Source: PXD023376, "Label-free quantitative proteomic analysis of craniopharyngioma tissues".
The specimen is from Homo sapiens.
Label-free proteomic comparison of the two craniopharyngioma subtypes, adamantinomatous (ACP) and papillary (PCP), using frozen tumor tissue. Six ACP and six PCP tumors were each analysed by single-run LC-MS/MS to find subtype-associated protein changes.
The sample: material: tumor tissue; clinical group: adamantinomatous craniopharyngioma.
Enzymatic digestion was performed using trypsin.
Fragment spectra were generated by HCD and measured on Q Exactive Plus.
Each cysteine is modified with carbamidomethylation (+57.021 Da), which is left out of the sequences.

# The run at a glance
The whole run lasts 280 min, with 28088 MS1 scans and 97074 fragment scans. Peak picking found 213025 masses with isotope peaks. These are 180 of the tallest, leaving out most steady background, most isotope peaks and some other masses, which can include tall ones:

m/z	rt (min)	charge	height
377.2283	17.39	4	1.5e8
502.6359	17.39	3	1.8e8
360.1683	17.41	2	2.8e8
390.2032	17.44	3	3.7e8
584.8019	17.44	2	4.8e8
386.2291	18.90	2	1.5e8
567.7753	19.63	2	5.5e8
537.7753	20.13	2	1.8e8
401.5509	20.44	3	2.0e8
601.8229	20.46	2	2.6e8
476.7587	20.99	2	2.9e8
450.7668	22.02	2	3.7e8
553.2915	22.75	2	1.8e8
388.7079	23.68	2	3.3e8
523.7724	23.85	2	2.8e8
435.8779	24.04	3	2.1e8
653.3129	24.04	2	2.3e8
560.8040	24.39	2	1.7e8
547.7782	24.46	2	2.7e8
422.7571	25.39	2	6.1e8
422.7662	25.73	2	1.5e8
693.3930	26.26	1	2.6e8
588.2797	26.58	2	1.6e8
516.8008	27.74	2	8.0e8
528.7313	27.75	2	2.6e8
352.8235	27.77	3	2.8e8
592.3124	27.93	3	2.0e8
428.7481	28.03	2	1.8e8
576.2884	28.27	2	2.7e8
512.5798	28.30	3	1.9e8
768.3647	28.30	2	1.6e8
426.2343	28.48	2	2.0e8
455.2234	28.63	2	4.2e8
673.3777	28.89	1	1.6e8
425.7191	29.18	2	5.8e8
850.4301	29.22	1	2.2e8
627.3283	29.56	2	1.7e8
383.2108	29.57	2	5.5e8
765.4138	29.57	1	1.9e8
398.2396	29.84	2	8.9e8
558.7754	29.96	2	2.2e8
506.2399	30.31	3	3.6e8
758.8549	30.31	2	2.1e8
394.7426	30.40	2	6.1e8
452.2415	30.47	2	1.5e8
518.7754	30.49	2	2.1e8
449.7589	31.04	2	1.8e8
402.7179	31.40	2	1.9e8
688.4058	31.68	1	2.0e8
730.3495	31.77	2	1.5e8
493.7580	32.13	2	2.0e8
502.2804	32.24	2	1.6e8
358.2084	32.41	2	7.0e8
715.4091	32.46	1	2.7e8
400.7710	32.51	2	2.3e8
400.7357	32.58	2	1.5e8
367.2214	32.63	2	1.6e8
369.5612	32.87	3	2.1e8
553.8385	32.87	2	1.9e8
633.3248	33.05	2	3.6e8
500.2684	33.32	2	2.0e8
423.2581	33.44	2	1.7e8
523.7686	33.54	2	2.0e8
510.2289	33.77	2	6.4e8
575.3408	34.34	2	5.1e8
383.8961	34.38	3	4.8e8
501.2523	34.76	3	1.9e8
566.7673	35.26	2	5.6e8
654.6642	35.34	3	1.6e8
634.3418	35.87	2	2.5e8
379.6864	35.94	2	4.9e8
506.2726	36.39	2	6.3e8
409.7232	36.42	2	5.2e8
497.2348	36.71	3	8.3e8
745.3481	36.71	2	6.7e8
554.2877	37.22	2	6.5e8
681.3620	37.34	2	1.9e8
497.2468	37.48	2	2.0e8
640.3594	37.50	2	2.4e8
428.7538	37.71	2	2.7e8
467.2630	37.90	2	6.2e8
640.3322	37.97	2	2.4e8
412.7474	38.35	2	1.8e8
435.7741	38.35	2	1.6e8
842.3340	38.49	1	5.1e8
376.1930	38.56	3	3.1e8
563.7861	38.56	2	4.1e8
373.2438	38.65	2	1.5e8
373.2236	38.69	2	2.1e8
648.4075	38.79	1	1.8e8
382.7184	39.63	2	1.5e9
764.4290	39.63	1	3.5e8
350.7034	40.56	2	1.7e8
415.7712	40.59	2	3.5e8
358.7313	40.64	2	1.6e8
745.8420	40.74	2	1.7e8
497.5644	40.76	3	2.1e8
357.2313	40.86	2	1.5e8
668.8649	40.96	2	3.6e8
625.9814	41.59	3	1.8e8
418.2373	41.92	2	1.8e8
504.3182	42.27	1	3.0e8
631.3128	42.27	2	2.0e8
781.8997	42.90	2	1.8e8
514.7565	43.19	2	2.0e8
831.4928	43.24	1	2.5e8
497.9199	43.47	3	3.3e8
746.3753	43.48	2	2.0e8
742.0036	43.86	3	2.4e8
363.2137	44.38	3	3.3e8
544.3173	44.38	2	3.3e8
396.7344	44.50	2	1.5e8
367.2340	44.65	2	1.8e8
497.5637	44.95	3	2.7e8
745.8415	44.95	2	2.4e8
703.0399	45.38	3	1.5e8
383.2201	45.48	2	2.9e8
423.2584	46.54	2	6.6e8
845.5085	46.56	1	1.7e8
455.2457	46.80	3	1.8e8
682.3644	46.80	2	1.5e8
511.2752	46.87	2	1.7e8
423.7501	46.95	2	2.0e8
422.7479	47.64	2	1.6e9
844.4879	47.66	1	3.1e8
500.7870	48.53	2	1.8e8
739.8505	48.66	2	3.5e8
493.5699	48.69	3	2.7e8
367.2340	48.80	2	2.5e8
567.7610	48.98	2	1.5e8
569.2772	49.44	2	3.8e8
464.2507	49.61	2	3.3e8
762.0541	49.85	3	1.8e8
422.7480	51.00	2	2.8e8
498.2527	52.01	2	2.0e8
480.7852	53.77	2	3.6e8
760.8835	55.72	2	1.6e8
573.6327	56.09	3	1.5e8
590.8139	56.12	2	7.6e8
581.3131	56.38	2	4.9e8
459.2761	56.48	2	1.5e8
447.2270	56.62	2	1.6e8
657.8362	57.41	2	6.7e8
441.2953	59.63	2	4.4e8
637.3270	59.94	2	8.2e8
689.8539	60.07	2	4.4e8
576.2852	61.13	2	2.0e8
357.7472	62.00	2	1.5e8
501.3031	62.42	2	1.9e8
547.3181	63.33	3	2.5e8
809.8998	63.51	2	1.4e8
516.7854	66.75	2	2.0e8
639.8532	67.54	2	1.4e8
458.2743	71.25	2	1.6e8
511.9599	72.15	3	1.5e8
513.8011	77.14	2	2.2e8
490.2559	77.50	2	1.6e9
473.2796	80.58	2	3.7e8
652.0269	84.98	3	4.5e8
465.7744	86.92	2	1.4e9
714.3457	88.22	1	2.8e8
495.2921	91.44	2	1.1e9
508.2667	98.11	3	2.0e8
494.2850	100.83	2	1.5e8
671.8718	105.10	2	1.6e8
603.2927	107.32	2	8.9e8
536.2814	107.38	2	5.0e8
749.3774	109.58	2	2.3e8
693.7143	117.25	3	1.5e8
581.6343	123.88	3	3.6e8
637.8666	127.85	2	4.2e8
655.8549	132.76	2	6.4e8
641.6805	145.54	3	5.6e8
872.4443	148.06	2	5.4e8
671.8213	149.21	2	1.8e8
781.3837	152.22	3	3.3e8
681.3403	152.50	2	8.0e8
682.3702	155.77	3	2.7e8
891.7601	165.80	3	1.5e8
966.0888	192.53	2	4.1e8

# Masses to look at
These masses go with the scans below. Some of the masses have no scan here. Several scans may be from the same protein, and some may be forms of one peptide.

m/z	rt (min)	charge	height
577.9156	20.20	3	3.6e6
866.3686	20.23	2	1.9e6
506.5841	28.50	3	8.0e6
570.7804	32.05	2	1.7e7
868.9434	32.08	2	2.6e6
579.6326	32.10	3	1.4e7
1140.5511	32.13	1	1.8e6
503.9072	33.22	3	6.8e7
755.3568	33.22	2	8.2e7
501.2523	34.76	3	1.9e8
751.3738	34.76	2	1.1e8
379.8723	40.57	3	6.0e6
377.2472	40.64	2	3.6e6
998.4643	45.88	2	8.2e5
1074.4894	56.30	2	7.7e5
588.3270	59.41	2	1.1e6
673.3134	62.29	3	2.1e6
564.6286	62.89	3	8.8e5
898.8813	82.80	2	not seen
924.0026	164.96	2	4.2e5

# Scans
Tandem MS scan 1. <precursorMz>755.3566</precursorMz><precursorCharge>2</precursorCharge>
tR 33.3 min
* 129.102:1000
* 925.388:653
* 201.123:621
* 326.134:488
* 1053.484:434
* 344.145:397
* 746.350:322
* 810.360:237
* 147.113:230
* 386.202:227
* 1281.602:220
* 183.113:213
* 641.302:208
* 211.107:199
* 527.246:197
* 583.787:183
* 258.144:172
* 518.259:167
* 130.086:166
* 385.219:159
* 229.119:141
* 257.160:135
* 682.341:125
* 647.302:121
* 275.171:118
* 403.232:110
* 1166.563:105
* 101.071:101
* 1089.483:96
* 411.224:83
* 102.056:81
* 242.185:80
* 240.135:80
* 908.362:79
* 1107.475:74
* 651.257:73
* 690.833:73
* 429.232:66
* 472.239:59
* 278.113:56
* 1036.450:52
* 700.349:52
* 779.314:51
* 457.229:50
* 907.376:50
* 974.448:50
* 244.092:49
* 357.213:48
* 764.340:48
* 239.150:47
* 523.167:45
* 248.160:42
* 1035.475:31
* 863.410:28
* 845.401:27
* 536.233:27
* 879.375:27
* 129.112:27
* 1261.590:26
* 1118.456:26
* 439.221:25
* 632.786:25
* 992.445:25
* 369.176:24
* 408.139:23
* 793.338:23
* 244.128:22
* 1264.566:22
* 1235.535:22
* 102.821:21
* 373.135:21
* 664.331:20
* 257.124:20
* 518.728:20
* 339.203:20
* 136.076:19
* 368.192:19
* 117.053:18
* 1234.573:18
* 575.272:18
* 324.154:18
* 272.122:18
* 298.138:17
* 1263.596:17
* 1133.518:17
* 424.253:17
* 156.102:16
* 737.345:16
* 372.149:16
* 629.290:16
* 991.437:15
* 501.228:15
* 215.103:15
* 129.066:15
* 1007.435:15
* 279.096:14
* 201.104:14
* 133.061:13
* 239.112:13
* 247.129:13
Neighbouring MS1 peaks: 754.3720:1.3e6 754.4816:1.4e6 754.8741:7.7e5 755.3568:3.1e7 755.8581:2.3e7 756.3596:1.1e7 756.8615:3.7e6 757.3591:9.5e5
Best candidate: EVDLKDYEDQQK
Assignment confidence: 99%
Source protein: Fibrinogen alpha chain (FGA, P02671)
Annotated peaks: 101.07 [Q immonium], 102.06 [a_1], 129.10 [y_1-H2O], 130.09 [y_1-NH3], 136.08 [Y immonium], 147.11 [y_1], 201.12 [a_2], 211.11 [b_2-H2O], 215.10 [int VD], 229.12 [b_2], 242.19 [int LK], 244.09 [int DQ], 244.13 [int KD], 257.12 [int QQ], 257.16 [y_2-H2O], 258.14 [y_2-NH3], 275.17 [y_2], 279.10 [int DY], 326.13 [b_3-H2O], 344.15 [b_3], 357.21 [int DLK], 372.15 [int DQQ], 373.14 [int EDQ], 385.22 [y_3-H2O], 386.20 [y_3-NH3], 403.23 [y_3], 408.14 [int DYE], 429.23 [a_4], 439.22 [b_4-H2O], 457.23 [b_4], 472.24 [int DLKD], 501.23 [y_4-NH3], 518.26 [y_4], 518.73 [y_8-NH3++], 523.17 [int DYED], 527.25 [y_8++], 536.23 [int KDYE], 575.27 [y_9-NH3++], 583.79 [y_9++], 629.29 [y_5-H2O], 632.79 [y_10-NH3++], 641.30 [y_10++], 647.30 [y_5], 682.34 [b_6-H2O], 690.83 [y_11++], 700.35 [b_6], 746.35 [precursor-H2O++], 793.34 [y_6-NH3], 810.36 [y_6], 845.40 [b_7-H2O], 863.41 [b_7], 907.38 [y_7-H2O], 908.36 [y_7-NH3], 925.39 [y_7], 974.45 [b_8-H2O], 992.45 [b_8], 1035.48 [y_8-H2O], 1036.45 [y_8-NH3], 1053.48 [y_8], 1089.48 [b_9-H2O], 1107.48 [b_9], 1166.56 [y_9], 1235.54 [b_10], 1263.60 [y_10-H2O], 1264.57 [y_10-NH3], 1281.60 [y_10]

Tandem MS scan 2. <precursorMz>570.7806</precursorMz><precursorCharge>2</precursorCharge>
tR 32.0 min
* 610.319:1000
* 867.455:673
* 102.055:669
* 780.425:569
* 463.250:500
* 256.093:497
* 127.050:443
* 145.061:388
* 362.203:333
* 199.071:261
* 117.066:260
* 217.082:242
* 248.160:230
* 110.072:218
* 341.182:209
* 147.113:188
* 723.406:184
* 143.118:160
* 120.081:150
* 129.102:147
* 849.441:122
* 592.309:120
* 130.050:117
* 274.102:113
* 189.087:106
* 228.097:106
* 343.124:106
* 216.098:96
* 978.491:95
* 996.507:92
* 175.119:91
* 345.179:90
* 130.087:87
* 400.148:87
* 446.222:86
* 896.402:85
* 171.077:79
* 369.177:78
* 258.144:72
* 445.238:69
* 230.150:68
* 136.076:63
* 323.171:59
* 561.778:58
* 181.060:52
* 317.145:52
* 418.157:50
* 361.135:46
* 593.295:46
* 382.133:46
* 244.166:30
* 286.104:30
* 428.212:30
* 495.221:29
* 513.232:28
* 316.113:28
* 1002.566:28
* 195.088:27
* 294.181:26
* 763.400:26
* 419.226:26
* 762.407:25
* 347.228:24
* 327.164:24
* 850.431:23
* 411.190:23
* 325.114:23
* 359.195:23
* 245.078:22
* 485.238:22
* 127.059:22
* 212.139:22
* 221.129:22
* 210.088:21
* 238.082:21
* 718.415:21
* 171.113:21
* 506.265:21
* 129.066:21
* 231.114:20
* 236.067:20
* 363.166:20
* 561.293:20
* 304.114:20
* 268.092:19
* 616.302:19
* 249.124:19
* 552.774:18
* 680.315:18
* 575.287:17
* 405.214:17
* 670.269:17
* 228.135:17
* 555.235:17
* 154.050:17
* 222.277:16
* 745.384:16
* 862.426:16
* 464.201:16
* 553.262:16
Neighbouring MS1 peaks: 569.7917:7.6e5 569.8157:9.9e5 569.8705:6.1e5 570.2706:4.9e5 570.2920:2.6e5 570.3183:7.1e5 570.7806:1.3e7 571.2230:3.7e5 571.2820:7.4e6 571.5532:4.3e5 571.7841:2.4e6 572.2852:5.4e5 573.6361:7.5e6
Best candidate: GSESGIFTNTK
Assignment confidence: 99%
Source protein: Fibrinogen alpha chain (FGA, P02671)
Annotated peaks: 102.06 [E immonium], 117.07 [a_2], 120.08 [F immonium], 127.05 [b_2-H2O], 129.10 [y_1-H2O], 130.09 [y_1-NH3], 143.12 [int GI-CO], 145.06 [b_2], 147.11 [y_1], 171.11 [int GI], 189.09 [int SE-CO], 199.07 [int SE-H2O], 216.10 [int TN], 217.08 [int SE], 221.13 [int FT-CO], 230.15 [y_2-H2O], 231.11 [int FT-H2O], 248.16 [y_2], 249.12 [int FT], 256.09 [b_3-H2O], 258.14 [int SGI], 274.10 [b_3], 286.10 [int SES-H2O], 304.11 [int SES], 317.15 [int TNT], 343.12 [b_4-H2O], 345.18 [y_3-NH3], 361.14 [b_4], 362.20 [y_3], 363.17 [int FTN], 400.15 [b_5-H2O], 405.21 [int SGIF], 418.16 [b_5], 419.23 [int GIFT], 445.24 [y_4-H2O], 446.22 [y_4-NH3], 463.25 [y_4], 513.23 [b_6-H2O], 561.78 [precursor-H2O++], 592.31 [y_5-H2O], 593.30 [y_5-NH3], 610.32 [y_5], 723.41 [y_6], 763.40 [y_7-NH3], 780.43 [y_7], 849.44 [y_8-H2O], 850.43 [y_8-NH3], 867.46 [y_8], 978.49 [y_9-H2O], 996.51 [y_9]

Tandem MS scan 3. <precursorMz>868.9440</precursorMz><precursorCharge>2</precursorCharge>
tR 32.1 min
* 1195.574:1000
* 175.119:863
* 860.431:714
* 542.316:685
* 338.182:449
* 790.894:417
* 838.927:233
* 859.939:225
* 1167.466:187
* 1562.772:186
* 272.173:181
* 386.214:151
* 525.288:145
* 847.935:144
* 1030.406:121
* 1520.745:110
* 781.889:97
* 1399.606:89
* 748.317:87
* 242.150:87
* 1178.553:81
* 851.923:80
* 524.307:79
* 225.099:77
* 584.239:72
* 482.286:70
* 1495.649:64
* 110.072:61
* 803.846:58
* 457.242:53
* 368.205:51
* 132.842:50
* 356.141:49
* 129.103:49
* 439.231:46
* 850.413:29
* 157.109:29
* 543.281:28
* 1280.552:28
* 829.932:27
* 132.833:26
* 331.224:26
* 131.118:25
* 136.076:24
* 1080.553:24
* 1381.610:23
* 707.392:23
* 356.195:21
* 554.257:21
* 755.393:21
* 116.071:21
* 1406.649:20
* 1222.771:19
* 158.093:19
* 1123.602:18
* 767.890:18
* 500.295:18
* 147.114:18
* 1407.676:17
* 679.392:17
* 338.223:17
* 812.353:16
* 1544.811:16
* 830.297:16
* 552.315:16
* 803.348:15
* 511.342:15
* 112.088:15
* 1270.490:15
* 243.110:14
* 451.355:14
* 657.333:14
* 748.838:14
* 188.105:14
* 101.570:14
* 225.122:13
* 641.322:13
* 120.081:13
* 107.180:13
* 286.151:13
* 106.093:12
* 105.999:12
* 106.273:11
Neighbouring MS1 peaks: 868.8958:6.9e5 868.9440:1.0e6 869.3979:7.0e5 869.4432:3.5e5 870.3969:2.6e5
Best candidate: REYLLQYNDPNRR
Assignment confidence: 99%
Source protein: NADH dehydrogenase [ubiquinone] 1 beta subcomplex subunit 4 (NDUFB4, O95168)
Annotated peaks: 112.09 [R-NH3 immonium], 136.08 [Y immonium], 157.11 [y_1-H2O], 158.09 [y_1-NH3], 175.12 [y_1], 242.15 [int LQ], 286.15 [b_2], 331.22 [y_2], 368.21 [int PNR], 524.31 [y_4-H2O], 525.29 [y_4-NH3], 542.32 [y_4], 781.89 [b_12++], 790.89 [y_12++], 859.94 [precursor-H2O++], 860.43 [precursor-NH3++], 1080.55 [b_8], 1178.55 [b_9-NH3], 1195.57 [b_9], 1562.77 [b_12]

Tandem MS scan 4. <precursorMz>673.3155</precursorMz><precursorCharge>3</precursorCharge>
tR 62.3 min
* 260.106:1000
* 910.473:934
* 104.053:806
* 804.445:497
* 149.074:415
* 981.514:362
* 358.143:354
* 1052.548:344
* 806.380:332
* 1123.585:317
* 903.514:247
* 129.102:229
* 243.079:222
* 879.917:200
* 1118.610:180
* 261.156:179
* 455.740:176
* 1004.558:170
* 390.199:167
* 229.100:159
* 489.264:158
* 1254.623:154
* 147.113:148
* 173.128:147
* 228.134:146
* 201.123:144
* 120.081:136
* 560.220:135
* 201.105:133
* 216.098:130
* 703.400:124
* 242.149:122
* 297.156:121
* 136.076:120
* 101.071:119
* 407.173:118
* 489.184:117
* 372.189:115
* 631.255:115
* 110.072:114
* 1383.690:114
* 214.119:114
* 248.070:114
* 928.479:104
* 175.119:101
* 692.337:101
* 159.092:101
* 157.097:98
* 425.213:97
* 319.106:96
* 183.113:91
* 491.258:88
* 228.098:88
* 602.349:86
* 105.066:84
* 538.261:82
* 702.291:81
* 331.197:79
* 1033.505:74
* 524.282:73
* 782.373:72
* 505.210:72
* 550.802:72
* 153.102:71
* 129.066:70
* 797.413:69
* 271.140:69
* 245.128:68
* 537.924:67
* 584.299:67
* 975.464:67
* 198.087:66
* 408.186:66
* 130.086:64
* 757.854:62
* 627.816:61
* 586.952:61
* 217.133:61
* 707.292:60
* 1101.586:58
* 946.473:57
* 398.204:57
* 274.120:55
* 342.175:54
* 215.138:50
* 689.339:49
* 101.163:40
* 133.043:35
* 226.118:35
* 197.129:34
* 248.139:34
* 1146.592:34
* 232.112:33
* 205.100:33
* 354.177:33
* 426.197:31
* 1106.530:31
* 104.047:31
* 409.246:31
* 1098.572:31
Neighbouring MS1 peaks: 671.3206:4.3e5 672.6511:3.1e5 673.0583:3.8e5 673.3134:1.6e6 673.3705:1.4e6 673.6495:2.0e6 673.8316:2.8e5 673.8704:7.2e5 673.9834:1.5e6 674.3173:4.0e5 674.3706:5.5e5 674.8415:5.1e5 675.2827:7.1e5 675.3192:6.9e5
Best candidate: MQFPMEMAAAP(ox)GRP(ox)GPP(ox)GK
Assignment confidence: 65%
Source protein: Collagen alpha-1(XVI) chain (COL16A1, Q07092), if the peptide is right
Annotated peaks: 101.07 [Q immonium], 104.05 [M immonium], 120.08 [F immonium], 129.10 [y_1-H2O], 130.09 [y_1-NH3], 147.11 [y_1], 159.09 [y_3++], 201.11 [int PM-CO], 214.12 [int AAA], 217.13 [int FP-CO], 229.10 [int PM], 232.11 [a_2], 243.08 [b_2-NH3], 245.13 [int FP], 260.11 [b_2], 274.12 [int MAA], 358.14 [int PME], 407.17 [b_3], 455.74 [y_9++], 489.18 [int PMEM], 491.26 [y_10++], 505.21 [int FPME], 537.92 [y_16+++], 538.26 [y_16+++ isotope], 560.22 [int PMEMA], 584.30 [y_6], 586.95 [y_17+++], 627.82 [y_13++], 631.26 [int PMEMAA], 692.34 [y_14++], 757.85 [y_15++], 806.38 [y_16++], 879.92 [y_17++], 910.47 [y_9], 981.51 [y_10], 1052.55 [y_11], 1123.59 [y_12], 1254.62 [y_13]

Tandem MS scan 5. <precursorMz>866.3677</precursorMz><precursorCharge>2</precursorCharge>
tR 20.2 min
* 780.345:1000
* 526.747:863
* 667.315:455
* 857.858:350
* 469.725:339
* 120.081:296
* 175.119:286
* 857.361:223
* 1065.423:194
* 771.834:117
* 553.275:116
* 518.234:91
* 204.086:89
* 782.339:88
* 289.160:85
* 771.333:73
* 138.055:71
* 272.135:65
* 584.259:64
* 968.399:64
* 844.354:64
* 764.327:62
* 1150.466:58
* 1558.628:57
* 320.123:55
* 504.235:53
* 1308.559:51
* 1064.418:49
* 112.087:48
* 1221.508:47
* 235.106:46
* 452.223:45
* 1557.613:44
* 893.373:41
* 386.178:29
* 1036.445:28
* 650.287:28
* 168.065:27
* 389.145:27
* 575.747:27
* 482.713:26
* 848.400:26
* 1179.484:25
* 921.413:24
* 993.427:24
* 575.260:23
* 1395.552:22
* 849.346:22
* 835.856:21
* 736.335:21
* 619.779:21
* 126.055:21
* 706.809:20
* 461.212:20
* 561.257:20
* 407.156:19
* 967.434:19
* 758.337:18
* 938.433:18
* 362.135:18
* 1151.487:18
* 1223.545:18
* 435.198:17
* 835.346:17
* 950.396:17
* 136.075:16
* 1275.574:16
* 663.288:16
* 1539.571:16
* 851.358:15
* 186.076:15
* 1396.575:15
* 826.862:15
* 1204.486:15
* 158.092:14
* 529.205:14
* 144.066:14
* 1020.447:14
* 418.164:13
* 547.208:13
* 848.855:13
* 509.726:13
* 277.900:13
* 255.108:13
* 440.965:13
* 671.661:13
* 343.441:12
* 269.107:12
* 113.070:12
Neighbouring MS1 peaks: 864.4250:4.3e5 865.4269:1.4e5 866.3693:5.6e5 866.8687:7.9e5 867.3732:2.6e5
Best candidate: GDFSSANN(deam)RDNTYNR
Assignment confidence: 90%
Close rivals: GDFSSAN(deam)NRDNTYNR (5%)
Positional isomers that this scan does not fully resolve.
Source protein: Fibrinogen alpha chain (FGA, P02671)
Annotated peaks, assuming the first: 112.09 [R-NH3 immonium], 120.08 [F immonium], 136.08 [Y immonium], 158.09 [y_1-NH3], 175.12 [y_1], 235.11 [int FS], 272.14 [y_2-NH3], 289.16 [y_2], 320.12 [b_3], 386.18 [int NN(deam)R], 389.15 [b_4-H2O], 407.16 [b_4], 435.20 [y_3-NH3], 452.22 [y_3], 461.21 [y_7-NH3++], 469.73 [y_7++], 518.23 [y_8-H2O++], 547.21 [b_6-H2O], 553.28 [y_4], 575.26 [y_9-H2O++], 575.75 [y_9-NH3++], 584.26 [y_9++], 619.78 [y_10++], 650.29 [y_5-NH3], 663.29 [y_11++], 667.32 [y_5], 706.81 [y_12++], 764.33 [y_6-H2O], 771.33 [y_13-H2O++], 771.83 [y_13-NH3++], 780.35 [y_13++], 782.34 [y_6], 857.36 [precursor-H2O++], 857.86 [precursor-NH3++], 921.41 [y_7-NH3], 938.43 [y_7], 950.40 [b_9], 1036.45 [y_8-NH3], 1065.42 [b_10], 1308.56 [y_11-NH3], 1557.61 [b_14], 1558.63 [b_14 isotope]

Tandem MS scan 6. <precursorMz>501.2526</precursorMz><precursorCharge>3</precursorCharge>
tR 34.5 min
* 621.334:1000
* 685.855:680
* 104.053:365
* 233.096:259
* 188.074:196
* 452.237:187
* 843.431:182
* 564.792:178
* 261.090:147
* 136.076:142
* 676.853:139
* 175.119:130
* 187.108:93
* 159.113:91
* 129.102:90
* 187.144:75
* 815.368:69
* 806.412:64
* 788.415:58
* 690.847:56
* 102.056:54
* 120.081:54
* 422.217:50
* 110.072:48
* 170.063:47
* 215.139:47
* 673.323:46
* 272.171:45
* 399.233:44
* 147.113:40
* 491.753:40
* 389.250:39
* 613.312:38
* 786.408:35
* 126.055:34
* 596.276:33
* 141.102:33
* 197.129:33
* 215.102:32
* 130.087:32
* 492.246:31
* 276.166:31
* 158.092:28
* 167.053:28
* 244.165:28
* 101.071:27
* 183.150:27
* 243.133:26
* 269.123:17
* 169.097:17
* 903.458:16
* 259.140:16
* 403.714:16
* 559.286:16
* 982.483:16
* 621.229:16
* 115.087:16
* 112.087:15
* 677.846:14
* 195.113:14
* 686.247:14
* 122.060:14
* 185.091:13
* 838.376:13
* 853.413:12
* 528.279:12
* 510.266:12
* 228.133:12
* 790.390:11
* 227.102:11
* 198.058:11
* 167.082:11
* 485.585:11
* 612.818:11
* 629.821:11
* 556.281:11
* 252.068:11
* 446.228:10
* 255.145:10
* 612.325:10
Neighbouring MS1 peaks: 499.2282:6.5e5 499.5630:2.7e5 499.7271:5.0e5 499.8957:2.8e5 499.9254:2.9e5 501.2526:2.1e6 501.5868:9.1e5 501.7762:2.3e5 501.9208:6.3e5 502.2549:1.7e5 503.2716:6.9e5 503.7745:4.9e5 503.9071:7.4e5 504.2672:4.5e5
Best candidate: MELERPGGNEITR
Assignment confidence: 99%
Source protein: Fibrinogen alpha chain (FGA, P02671)
Annotated peaks: 102.06 [E immonium], 104.05 [M immonium], 112.09 [R-NH3 immonium], 158.09 [y_1-NH3], 175.12 [y_1], 187.14 [int IT-CO], 197.13 [int IT-H2O], 215.14 [int IT], 233.10 [a_2], 243.13 [int EL], 259.14 [y_2-NH3], 261.09 [b_2], 276.17 [y_2], 389.25 [y_3], 399.23 [int LER], 422.22 [y_8++], 491.75 [y_9-NH3++], 528.28 [int ELER], 556.28 [y_10-NH3++], 564.79 [y_10++], 612.33 [y_11-H2O++], 612.82 [y_11-NH3++], 621.33 [y_11++], 676.85 [y_12-H2O++], 685.86 [y_12++], 843.43 [y_8]

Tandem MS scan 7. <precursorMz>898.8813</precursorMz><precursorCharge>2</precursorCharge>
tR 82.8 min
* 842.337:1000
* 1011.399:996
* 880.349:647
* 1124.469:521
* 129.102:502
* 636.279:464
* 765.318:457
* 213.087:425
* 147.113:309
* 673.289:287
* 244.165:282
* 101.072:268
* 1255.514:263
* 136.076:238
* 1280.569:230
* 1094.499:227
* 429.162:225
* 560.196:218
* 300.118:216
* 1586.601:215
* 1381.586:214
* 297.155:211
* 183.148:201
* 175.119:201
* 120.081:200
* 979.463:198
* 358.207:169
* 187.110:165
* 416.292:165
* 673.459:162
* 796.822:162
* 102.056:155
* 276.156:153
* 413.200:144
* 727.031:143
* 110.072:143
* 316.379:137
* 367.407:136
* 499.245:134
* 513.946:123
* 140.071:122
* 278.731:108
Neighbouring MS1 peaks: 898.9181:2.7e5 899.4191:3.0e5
Best candidate: IPDSEMLMDEGTSDEK
Assignment confidence: 99%
Source protein: Soluble lamin-associated protein of 75 kDa (FAM169A, Q9Y6X4)
Annotated peaks: 102.06 [E immonium], 129.10 [y_1-H2O], 147.11 [y_1], 183.15 [a_2], 213.09 [int PD], 276.16 [y_2], 300.12 [int PDS], 413.20 [b_4], 429.16 [int PDSE], 560.20 [int PDSEM], 636.28 [y_6], 673.29 [b_6], 765.32 [y_7], 842.34 [y_15++], 880.35 [y_8], 1011.40 [y_9], 1124.47 [y_10], 1255.51 [y_11], 1586.60 [y_14]

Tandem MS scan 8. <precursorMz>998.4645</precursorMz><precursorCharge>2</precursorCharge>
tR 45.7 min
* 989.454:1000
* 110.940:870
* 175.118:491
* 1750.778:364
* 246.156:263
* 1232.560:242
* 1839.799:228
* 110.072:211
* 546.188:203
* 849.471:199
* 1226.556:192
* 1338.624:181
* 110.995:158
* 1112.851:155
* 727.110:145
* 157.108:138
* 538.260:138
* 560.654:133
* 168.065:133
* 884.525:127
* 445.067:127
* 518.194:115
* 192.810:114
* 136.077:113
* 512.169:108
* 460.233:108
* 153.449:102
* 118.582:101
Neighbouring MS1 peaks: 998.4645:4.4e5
Best candidate: RPMSGEYGPASVPEYEAR
Assignment confidence: 90%
Source protein: Soluble lamin-associated protein of 75 kDa (FAM169A, Q9Y6X4)
Annotated peaks: 136.08 [Y immonium], 157.11 [y_1-H2O], 175.12 [y_1], 246.16 [y_2], 538.26 [y_4], 989.45 [precursor-H2O++], 1232.56 [b_12], 1338.62 [y_12], 1750.78 [b_16], 1839.80 [y_17]

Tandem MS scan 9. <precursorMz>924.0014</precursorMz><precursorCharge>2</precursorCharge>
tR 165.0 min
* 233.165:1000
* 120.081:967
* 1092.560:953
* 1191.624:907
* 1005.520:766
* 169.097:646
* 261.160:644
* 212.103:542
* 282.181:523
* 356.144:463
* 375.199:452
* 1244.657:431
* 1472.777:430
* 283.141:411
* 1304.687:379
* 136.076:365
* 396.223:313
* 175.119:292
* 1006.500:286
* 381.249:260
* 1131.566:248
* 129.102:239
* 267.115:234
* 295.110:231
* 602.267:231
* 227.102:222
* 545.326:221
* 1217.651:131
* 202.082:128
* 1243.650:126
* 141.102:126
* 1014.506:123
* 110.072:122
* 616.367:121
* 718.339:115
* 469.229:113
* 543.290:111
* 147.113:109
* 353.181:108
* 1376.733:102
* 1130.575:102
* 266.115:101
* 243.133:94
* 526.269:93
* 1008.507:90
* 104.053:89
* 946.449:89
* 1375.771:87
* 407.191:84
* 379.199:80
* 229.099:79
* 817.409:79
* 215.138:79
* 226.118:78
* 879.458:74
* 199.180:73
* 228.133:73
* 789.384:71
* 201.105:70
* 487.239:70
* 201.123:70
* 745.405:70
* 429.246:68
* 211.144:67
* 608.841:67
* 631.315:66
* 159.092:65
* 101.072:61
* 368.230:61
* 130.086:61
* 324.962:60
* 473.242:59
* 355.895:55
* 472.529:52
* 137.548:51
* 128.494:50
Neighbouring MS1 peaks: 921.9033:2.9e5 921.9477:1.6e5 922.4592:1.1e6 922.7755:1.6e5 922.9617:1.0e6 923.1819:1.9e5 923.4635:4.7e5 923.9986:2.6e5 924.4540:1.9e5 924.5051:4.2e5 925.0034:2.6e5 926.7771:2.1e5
Best candidate: FINPAIVSPYEAGILDK
Assignment confidence: 99%
Source protein: Neurofibromin (NF1, P21359)
Annotated peaks: 120.08 [F immonium], 129.10 [y_1-H2O], 130.09 [y_1-NH3], 136.08 [Y immonium], 141.10 [int PA-CO], 147.11 [y_1], 169.10 [int PA], 212.10 [int NP], 228.13 [int IN], 233.17 [a_2], 261.16 [b_2], 282.18 [int PAI], 283.14 [int NPA], 375.20 [b_3], 381.25 [int PAIV], 396.22 [int INPA], 526.27 [b_5-NH3], 543.29 [b_5], 545.33 [y_5], 616.37 [y_6], 745.41 [y_7], 1005.52 [y_9], 1092.56 [y_10], 1191.62 [y_11], 1304.69 [y_12], 1375.77 [y_13], 1472.78 [b_14]

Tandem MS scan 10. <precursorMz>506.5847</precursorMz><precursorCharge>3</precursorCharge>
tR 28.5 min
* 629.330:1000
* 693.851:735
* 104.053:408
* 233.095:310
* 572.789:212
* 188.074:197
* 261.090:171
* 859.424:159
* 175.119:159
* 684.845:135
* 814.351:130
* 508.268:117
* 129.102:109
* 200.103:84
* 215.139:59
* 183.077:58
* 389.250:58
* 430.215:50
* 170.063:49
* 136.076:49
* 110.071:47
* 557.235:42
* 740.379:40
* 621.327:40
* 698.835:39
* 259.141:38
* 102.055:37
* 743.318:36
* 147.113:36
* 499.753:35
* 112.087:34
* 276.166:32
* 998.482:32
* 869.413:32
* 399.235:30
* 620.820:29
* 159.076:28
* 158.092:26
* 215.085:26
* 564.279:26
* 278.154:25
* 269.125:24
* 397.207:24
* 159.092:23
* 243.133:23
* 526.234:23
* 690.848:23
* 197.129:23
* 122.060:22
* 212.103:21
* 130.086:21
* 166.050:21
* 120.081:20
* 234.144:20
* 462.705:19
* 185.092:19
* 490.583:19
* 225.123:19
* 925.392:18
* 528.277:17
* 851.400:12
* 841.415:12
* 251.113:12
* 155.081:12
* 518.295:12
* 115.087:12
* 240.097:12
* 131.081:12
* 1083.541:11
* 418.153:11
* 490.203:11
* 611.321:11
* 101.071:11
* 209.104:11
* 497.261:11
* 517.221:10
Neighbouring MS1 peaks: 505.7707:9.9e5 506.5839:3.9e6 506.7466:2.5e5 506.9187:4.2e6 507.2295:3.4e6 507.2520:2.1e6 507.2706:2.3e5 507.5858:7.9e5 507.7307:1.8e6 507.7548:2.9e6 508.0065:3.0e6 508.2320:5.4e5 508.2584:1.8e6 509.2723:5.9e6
Relative to scan 6, this peptide measures about 16.00 Da heavier. Recurring here: that scan's b_2, y_1, y_2 and y_3. Shifted by that mass, divided by the ion's charge: scan 6's y_8 to 859.42, y_8++ to 430.22, y_10++ to 572.79, y_11++ to 629.33, y_12++ to 693.85.
Best candidate: MELERP(ox)GGNEITR
Assignment confidence: 70%
Source protein: Fibrinogen alpha chain (FGA, P02671), if the peptide is right
Annotated peaks: 102.06 [E immonium], 104.05 [M immonium], 112.09 [R-NH3 immonium], 158.09 [y_1-NH3], 175.12 [y_1], 197.13 [int IT-H2O], 215.14 [int IT], 225.12 [int EL-H2O], 233.10 [a_2], 243.13 [int EL], 259.14 [y_2-NH3], 261.09 [b_2], 276.17 [y_2], 389.25 [y_3], 399.24 [int LER], 430.22 [y_8++], 499.75 [y_9-NH3++], 508.27 [y_9++], 518.30 [y_4], 528.28 [int ELER], 564.28 [y_10-NH3++], 572.79 [y_10++], 620.82 [y_11-NH3++], 621.33 [y_11-NH3++ isotope], 629.33 [y_11++], 684.85 [y_12-H2O++], 693.85 [y_12++], 841.42 [y_8-H2O], 859.42 [y_8]

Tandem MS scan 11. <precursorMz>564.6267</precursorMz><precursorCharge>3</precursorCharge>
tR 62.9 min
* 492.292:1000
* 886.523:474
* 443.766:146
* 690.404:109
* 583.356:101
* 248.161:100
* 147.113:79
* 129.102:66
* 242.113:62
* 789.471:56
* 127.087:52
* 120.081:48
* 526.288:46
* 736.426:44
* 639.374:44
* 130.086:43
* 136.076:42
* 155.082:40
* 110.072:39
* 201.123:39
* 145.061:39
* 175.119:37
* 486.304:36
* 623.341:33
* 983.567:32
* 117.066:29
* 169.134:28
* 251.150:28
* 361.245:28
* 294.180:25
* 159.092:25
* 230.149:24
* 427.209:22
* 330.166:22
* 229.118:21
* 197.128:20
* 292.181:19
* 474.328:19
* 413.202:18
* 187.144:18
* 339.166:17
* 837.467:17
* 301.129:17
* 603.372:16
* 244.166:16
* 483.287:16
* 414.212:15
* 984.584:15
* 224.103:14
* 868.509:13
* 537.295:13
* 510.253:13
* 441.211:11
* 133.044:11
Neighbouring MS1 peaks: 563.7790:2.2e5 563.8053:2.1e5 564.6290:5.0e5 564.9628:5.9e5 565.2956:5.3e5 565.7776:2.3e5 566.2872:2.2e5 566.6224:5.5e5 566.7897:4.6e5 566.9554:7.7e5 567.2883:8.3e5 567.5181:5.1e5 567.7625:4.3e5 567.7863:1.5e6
Best candidate: LHYHLGCLDPPLTR
Assignment confidence: 90%
Source protein: PHD finger protein 14 (PHF14, O94880)
Annotated peaks: 110.07 [H immonium], 133.04 [C(cam) immonium], 136.08 [Y immonium], 175.12 [y_1], 251.15 [b_2], 292.18 [y_5++], 414.21 [b_3], 441.21 [b_7++], 486.30 [y_4], 583.36 [y_5]

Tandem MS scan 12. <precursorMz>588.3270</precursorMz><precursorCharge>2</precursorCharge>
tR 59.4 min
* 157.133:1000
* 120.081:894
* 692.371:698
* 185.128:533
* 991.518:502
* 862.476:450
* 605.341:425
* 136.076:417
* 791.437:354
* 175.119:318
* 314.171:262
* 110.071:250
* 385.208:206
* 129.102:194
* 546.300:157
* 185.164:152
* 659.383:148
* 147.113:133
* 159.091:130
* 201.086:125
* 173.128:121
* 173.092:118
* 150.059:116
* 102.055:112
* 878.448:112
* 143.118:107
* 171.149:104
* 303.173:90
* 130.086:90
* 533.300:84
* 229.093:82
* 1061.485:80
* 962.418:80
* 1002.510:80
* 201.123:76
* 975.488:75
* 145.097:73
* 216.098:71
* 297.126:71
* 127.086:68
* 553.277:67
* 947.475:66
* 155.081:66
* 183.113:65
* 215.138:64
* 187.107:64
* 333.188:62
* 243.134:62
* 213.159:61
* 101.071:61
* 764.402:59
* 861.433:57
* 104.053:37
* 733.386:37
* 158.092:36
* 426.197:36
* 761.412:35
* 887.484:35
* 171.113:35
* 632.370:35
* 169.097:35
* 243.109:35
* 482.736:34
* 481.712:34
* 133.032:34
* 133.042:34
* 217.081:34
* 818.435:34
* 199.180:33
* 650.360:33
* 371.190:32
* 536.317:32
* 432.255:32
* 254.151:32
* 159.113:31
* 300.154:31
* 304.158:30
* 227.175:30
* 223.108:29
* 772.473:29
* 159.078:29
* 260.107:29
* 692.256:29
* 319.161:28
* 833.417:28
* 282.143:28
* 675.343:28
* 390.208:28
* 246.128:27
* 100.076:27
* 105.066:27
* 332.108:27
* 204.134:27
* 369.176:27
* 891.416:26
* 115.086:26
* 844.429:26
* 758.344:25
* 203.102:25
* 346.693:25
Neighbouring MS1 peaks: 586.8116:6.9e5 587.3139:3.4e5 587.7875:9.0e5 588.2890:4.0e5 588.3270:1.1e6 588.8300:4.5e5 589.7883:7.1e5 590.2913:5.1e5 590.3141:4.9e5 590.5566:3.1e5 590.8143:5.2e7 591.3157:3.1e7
Best candidate: AIEAVSPGLYR
Assignment confidence: 99%
Source protein: Copper-transporting ATPase 1 (ATP7A, Q04656)
Annotated peaks: 102.06 [E immonium], 127.09 [int PG-CO], 136.08 [Y immonium], 143.12 [int AV-CO], 155.08 [int PG], 157.13 [a_2], 158.09 [y_1-NH3], 159.11 [int VS-CO], 169.10 [int VS-H2O], 171.11 [int AV], 173.09 [int EA-CO], 175.12 [y_1], 185.13 [b_2], 187.11 [int VS], 201.09 [int EA], 215.14 [int IE-CO], 243.13 [int IE], 282.14 [int EAV-H2O], 300.15 [int EAV], 303.17 [y_5++], 314.17 [b_3], 346.69 [y_6++], 385.21 [b_4], 605.34 [y_5], 675.34 [y_6-NH3], 692.37 [y_6], 791.44 [y_7], 862.48 [y_8], 991.52 [y_9]

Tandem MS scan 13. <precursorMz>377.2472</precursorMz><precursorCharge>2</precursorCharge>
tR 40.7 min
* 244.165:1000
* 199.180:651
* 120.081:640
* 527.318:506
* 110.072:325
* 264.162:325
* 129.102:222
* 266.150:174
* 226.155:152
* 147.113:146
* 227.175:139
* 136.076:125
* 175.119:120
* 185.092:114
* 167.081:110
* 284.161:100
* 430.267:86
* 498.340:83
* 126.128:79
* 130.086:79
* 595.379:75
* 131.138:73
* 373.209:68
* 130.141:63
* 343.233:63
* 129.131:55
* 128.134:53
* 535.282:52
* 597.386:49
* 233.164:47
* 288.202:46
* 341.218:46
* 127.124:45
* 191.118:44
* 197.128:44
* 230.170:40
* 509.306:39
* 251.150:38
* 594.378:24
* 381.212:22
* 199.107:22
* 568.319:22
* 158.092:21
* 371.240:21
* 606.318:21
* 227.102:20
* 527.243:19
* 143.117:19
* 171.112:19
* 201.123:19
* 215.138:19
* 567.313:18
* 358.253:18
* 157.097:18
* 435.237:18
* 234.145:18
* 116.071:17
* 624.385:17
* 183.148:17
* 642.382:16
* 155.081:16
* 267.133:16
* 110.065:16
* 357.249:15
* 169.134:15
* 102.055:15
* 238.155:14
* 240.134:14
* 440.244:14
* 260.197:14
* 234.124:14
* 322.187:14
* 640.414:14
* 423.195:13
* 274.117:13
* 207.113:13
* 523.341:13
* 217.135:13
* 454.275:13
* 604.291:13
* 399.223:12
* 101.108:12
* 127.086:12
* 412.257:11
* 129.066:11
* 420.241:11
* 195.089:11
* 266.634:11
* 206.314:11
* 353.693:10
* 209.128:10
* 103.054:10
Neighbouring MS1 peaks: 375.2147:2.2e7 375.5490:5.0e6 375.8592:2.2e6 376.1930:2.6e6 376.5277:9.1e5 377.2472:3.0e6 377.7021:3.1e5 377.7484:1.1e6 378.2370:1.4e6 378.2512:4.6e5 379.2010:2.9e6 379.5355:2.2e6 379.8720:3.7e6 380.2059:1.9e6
Best candidate: ILPSVPK
Assignment confidence: 99%
Source protein: Prostaglandin G/H synthase 1 (PTGS1, P23219)
Annotated peaks: 101.11 [K immonium], 129.10 [y_1-H2O], 130.09 [y_1-NH3], 147.11 [y_1], 157.10 [int PS-CO], 167.08 [int PS-H2O], 169.13 [int VP-CO], 185.09 [int PS], 197.13 [int VP], 199.18 [a_2], 226.16 [y_2-H2O], 227.18 [b_2], 244.17 [y_2], 264.16 [y_5++], 266.15 [int PSV-H2O], 284.16 [int PSV], 343.23 [y_3], 381.21 [int PSVP], 412.26 [y_4-H2O], 430.27 [y_4], 509.31 [y_5-H2O], 527.32 [y_5]

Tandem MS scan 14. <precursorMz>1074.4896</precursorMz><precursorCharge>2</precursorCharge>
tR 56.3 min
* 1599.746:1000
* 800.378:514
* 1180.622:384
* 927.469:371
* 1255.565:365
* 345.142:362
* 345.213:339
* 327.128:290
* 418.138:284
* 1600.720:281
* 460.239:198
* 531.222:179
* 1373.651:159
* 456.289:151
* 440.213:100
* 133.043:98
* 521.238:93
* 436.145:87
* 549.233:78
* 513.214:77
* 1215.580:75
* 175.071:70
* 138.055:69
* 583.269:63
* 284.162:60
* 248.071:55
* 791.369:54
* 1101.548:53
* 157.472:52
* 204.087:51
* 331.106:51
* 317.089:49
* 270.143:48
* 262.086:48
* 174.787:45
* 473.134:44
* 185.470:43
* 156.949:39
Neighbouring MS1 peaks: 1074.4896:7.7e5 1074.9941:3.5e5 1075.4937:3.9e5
Best candidate: SSCTLPEGTNSSPQEIDPTK
Assignment confidence: 90%
Source protein: Transmembrane 9 superfamily member 4 (TM9SF4, Q92544)
Annotated peaks: 133.04 [C(cam) immonium], 175.07 [b_2], 248.07 [int SC], 262.09 [int CT], 317.09 [b_3-H2O], 345.21 [y_3], 418.14 [b_4-H2O], 436.15 [b_4], 460.24 [y_4], 521.24 [a_5], 531.22 [b_5-H2O], 549.23 [b_5], 583.27 [int PQEID], 791.37 [y_15-H2O++], 800.38 [y_15++], 927.47 [y_8], 1101.55 [y_10], 1215.58 [y_11], 1373.65 [y_13], 1599.75 [y_15]

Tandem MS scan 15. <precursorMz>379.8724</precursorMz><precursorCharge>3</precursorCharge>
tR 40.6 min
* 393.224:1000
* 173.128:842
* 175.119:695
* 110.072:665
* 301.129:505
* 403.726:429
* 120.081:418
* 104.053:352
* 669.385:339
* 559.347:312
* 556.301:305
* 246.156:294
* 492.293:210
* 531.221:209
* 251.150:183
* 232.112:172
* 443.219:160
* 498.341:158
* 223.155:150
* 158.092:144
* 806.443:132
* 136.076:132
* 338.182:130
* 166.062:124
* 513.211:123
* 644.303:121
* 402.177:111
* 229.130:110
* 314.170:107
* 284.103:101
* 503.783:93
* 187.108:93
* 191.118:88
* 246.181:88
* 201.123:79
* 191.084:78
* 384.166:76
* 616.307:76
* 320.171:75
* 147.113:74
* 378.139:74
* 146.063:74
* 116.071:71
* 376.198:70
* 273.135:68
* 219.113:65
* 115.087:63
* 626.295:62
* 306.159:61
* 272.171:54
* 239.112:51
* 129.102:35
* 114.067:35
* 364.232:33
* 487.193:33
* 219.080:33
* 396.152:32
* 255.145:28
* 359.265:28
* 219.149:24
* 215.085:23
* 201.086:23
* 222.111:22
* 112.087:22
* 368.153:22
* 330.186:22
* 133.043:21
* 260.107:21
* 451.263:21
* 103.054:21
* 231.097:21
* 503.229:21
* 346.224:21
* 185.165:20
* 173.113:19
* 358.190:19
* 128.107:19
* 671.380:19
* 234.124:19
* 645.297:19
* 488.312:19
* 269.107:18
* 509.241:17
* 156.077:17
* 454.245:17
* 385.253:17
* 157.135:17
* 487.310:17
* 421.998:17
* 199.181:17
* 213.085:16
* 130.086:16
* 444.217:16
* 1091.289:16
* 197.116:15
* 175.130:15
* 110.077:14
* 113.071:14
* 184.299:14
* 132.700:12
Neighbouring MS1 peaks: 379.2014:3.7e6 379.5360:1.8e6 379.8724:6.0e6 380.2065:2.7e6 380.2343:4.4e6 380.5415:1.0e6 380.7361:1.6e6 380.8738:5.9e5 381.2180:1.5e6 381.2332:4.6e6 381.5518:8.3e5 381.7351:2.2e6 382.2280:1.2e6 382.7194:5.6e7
Best candidate: MSIHLIHMR
Assignment confidence: 99%
Source protein: HIG1 domain family member 1A, mitochondrial (HIGD1A, Q9Y241) (or a close relative)
Annotated peaks: 104.05 [M immonium], 110.07 [H immonium], 112.09 [R-NH3 immonium], 158.09 [y_1-NH3], 175.12 [y_1], 191.08 [a_2], 219.08 [b_2], 222.11 [y_3++], 306.16 [y_2], 320.17 [int SIH-H2O], 338.18 [int SIH], 364.23 [int IHL], 403.73 [y_6++], 443.22 [y_3], 451.26 [int SIHL], 503.78 [y_8++], 556.30 [y_4], 669.39 [y_5], 806.44 [y_6]

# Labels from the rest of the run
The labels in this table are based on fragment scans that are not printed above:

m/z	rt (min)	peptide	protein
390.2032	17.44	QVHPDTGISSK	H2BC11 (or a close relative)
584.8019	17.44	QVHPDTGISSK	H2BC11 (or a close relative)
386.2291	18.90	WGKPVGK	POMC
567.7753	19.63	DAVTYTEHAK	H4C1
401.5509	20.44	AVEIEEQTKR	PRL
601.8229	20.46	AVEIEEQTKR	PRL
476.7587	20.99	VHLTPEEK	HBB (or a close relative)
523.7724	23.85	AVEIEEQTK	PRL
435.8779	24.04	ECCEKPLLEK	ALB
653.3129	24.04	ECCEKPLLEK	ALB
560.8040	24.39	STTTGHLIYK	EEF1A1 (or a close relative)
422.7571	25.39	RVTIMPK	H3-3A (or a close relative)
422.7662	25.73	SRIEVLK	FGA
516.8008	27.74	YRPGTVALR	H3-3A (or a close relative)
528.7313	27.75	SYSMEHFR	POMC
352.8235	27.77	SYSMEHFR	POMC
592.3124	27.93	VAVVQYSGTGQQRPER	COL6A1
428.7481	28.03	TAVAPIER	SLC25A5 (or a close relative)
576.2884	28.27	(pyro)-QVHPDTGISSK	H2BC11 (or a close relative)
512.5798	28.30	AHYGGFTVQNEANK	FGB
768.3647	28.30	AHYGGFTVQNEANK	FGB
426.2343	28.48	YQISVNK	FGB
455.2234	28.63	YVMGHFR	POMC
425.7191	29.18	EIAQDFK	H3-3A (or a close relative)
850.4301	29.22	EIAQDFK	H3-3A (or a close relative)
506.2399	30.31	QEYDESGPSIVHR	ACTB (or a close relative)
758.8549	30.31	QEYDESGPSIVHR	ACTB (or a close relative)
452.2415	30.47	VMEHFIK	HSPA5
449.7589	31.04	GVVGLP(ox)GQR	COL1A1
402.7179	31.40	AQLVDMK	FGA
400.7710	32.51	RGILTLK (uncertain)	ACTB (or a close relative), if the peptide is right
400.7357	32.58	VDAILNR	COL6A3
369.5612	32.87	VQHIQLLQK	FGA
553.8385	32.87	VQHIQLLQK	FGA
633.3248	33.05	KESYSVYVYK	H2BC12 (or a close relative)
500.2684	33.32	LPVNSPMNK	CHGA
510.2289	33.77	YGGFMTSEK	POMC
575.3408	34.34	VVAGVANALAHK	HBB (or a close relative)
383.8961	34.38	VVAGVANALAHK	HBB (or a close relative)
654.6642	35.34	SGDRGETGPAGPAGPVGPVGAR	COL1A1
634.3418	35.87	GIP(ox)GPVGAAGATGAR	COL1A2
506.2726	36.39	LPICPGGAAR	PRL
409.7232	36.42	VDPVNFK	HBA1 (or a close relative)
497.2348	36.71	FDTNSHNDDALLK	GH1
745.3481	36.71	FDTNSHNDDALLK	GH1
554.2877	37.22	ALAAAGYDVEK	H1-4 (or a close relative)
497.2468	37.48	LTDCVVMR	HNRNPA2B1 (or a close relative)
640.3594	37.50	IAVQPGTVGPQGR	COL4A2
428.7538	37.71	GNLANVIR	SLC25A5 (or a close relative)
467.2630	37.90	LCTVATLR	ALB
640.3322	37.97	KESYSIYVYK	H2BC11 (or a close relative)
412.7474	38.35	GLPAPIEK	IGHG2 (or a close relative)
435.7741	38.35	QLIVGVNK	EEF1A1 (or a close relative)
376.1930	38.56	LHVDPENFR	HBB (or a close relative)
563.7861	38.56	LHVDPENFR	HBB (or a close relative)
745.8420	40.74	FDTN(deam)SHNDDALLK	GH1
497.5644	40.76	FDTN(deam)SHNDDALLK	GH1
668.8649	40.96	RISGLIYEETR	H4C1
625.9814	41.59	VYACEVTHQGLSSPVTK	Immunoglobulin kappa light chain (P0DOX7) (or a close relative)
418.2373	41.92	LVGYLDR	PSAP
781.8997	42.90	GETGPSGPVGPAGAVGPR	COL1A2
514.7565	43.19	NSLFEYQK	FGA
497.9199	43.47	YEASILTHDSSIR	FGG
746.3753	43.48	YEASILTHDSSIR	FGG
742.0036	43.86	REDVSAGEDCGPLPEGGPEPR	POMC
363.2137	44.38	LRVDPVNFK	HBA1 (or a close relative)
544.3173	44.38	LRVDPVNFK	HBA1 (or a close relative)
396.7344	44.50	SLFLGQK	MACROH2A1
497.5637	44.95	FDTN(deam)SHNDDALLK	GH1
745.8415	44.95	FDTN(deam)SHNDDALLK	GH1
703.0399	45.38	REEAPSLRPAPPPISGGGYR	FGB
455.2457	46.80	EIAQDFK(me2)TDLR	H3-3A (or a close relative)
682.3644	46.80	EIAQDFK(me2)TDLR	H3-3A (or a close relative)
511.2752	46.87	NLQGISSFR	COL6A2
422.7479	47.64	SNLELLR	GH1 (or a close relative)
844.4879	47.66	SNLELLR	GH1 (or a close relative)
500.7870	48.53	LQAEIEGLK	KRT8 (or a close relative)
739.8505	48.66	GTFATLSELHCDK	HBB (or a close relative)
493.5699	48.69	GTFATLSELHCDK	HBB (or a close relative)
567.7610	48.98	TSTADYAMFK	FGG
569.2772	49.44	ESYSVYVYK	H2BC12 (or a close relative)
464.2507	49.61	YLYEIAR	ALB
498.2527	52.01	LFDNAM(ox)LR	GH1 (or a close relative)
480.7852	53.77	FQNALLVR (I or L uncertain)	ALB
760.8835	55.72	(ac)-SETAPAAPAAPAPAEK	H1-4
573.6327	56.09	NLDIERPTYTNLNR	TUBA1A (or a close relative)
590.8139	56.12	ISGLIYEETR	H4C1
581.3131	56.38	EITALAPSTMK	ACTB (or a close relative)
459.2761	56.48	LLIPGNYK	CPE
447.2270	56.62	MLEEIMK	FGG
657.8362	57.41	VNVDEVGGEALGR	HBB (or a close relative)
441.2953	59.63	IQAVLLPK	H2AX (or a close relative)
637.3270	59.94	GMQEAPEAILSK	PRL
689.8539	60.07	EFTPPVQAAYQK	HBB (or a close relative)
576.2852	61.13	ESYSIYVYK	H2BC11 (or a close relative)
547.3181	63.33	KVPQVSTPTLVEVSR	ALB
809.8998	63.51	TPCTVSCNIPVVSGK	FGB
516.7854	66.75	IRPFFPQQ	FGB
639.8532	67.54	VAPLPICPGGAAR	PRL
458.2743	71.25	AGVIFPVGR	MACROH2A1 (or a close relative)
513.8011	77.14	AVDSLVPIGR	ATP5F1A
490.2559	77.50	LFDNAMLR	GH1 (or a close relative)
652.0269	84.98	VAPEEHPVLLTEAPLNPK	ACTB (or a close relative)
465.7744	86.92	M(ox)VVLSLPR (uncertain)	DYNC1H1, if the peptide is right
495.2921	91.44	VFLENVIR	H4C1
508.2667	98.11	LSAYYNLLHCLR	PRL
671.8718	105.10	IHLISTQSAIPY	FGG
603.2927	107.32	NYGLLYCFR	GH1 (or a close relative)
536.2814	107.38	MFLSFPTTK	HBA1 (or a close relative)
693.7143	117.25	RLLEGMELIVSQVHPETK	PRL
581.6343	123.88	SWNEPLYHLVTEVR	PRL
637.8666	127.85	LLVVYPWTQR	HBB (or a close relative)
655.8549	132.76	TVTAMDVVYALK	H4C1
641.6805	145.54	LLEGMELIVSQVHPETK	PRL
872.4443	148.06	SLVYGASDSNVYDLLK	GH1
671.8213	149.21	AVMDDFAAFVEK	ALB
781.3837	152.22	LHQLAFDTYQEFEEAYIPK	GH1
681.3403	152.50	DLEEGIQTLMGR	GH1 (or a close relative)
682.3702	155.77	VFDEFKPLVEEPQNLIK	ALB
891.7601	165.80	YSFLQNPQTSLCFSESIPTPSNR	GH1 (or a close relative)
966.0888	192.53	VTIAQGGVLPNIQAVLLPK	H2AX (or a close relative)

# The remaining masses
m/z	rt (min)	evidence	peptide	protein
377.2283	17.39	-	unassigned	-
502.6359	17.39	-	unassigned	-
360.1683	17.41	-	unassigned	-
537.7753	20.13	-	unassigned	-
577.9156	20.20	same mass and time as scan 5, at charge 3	GDFSSANN(deam)RDNTYNR (site uncertain)	FGA
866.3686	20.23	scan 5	GDFSSANN(deam)RDNTYNR (site uncertain)	FGA
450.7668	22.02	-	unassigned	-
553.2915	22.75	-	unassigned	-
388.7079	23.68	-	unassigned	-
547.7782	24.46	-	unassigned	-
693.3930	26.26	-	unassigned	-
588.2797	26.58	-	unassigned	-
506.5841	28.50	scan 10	MELERP(ox)GGNEITR (uncertain)	FGA, if the peptide is right
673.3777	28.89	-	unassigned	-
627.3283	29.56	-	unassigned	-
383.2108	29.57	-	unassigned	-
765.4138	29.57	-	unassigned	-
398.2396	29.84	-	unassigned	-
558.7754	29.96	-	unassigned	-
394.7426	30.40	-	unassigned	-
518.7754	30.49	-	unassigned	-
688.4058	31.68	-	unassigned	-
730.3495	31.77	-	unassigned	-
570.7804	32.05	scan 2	GSESGIFTNTK	FGA
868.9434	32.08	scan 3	REYLLQYNDPNRR	NDUFB4
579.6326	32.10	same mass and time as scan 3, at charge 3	REYLLQYNDPNRR	NDUFB4
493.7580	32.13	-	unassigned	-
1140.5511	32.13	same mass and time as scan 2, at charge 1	GSESGIFTNTK	FGA
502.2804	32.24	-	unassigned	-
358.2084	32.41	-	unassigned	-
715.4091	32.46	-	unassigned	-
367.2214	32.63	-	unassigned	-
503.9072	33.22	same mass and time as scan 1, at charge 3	EVDLKDYEDQQK	FGA
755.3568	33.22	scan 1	EVDLKDYEDQQK	FGA
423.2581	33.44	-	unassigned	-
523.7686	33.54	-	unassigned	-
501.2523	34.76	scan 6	MELERPGGNEITR	FGA
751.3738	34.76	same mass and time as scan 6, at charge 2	MELERPGGNEITR	FGA
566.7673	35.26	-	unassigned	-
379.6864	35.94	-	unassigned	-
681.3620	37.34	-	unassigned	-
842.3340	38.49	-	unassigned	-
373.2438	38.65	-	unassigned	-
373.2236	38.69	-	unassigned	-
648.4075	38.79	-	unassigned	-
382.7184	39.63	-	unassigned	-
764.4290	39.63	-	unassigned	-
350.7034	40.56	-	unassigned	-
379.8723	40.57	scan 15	MSIHLIHMR	HIGD1A (or a close relative)
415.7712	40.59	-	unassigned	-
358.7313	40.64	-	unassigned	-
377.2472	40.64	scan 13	ILPSVPK	PTGS1
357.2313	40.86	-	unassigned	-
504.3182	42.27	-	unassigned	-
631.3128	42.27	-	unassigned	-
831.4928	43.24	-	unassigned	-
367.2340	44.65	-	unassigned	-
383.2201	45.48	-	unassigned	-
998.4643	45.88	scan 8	RPMSGEYGPASVPEYEAR	FAM169A
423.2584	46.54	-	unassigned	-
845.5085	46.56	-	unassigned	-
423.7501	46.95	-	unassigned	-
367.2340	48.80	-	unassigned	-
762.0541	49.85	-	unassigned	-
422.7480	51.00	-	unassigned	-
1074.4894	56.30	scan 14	SSCTLPEGTNSSPQEIDPTK	TM9SF4
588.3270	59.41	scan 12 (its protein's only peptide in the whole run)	AIEAVSPGLYR	ATP7A (rests on one peptide)
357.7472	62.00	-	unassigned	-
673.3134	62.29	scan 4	MQFPMEMAAAP(ox)GRP(ox)GPP(ox)GK (uncertain)	COL16A1, if the peptide is right
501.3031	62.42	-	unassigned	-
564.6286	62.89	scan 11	LHYHLGCLDPPLTR	PHF14
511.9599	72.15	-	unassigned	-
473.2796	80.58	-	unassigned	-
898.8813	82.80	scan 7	IPDSEMLMDEGTSDEK	FAM169A
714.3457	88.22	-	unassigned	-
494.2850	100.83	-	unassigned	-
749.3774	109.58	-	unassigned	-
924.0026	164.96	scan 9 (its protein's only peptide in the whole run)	FINPAIVSPYEAGILDK	NF1 (rests on one peptide)

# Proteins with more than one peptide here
- Scans 1, 2, 5 and 6: 4 peptides of Fibrinogen alpha chain (FGA, P02671). These scans cover residues 115-129, 191-202, 259-271 and 548-558 of its 866 residues. Scan 10 may belong here too.
- Scans 7 and 8: 2 peptides of Soluble lamin-associated protein of 75 kDa (FAM169A, Q9Y6X4). These scans cover residues 275-292 and 492-507 of its 670 residues.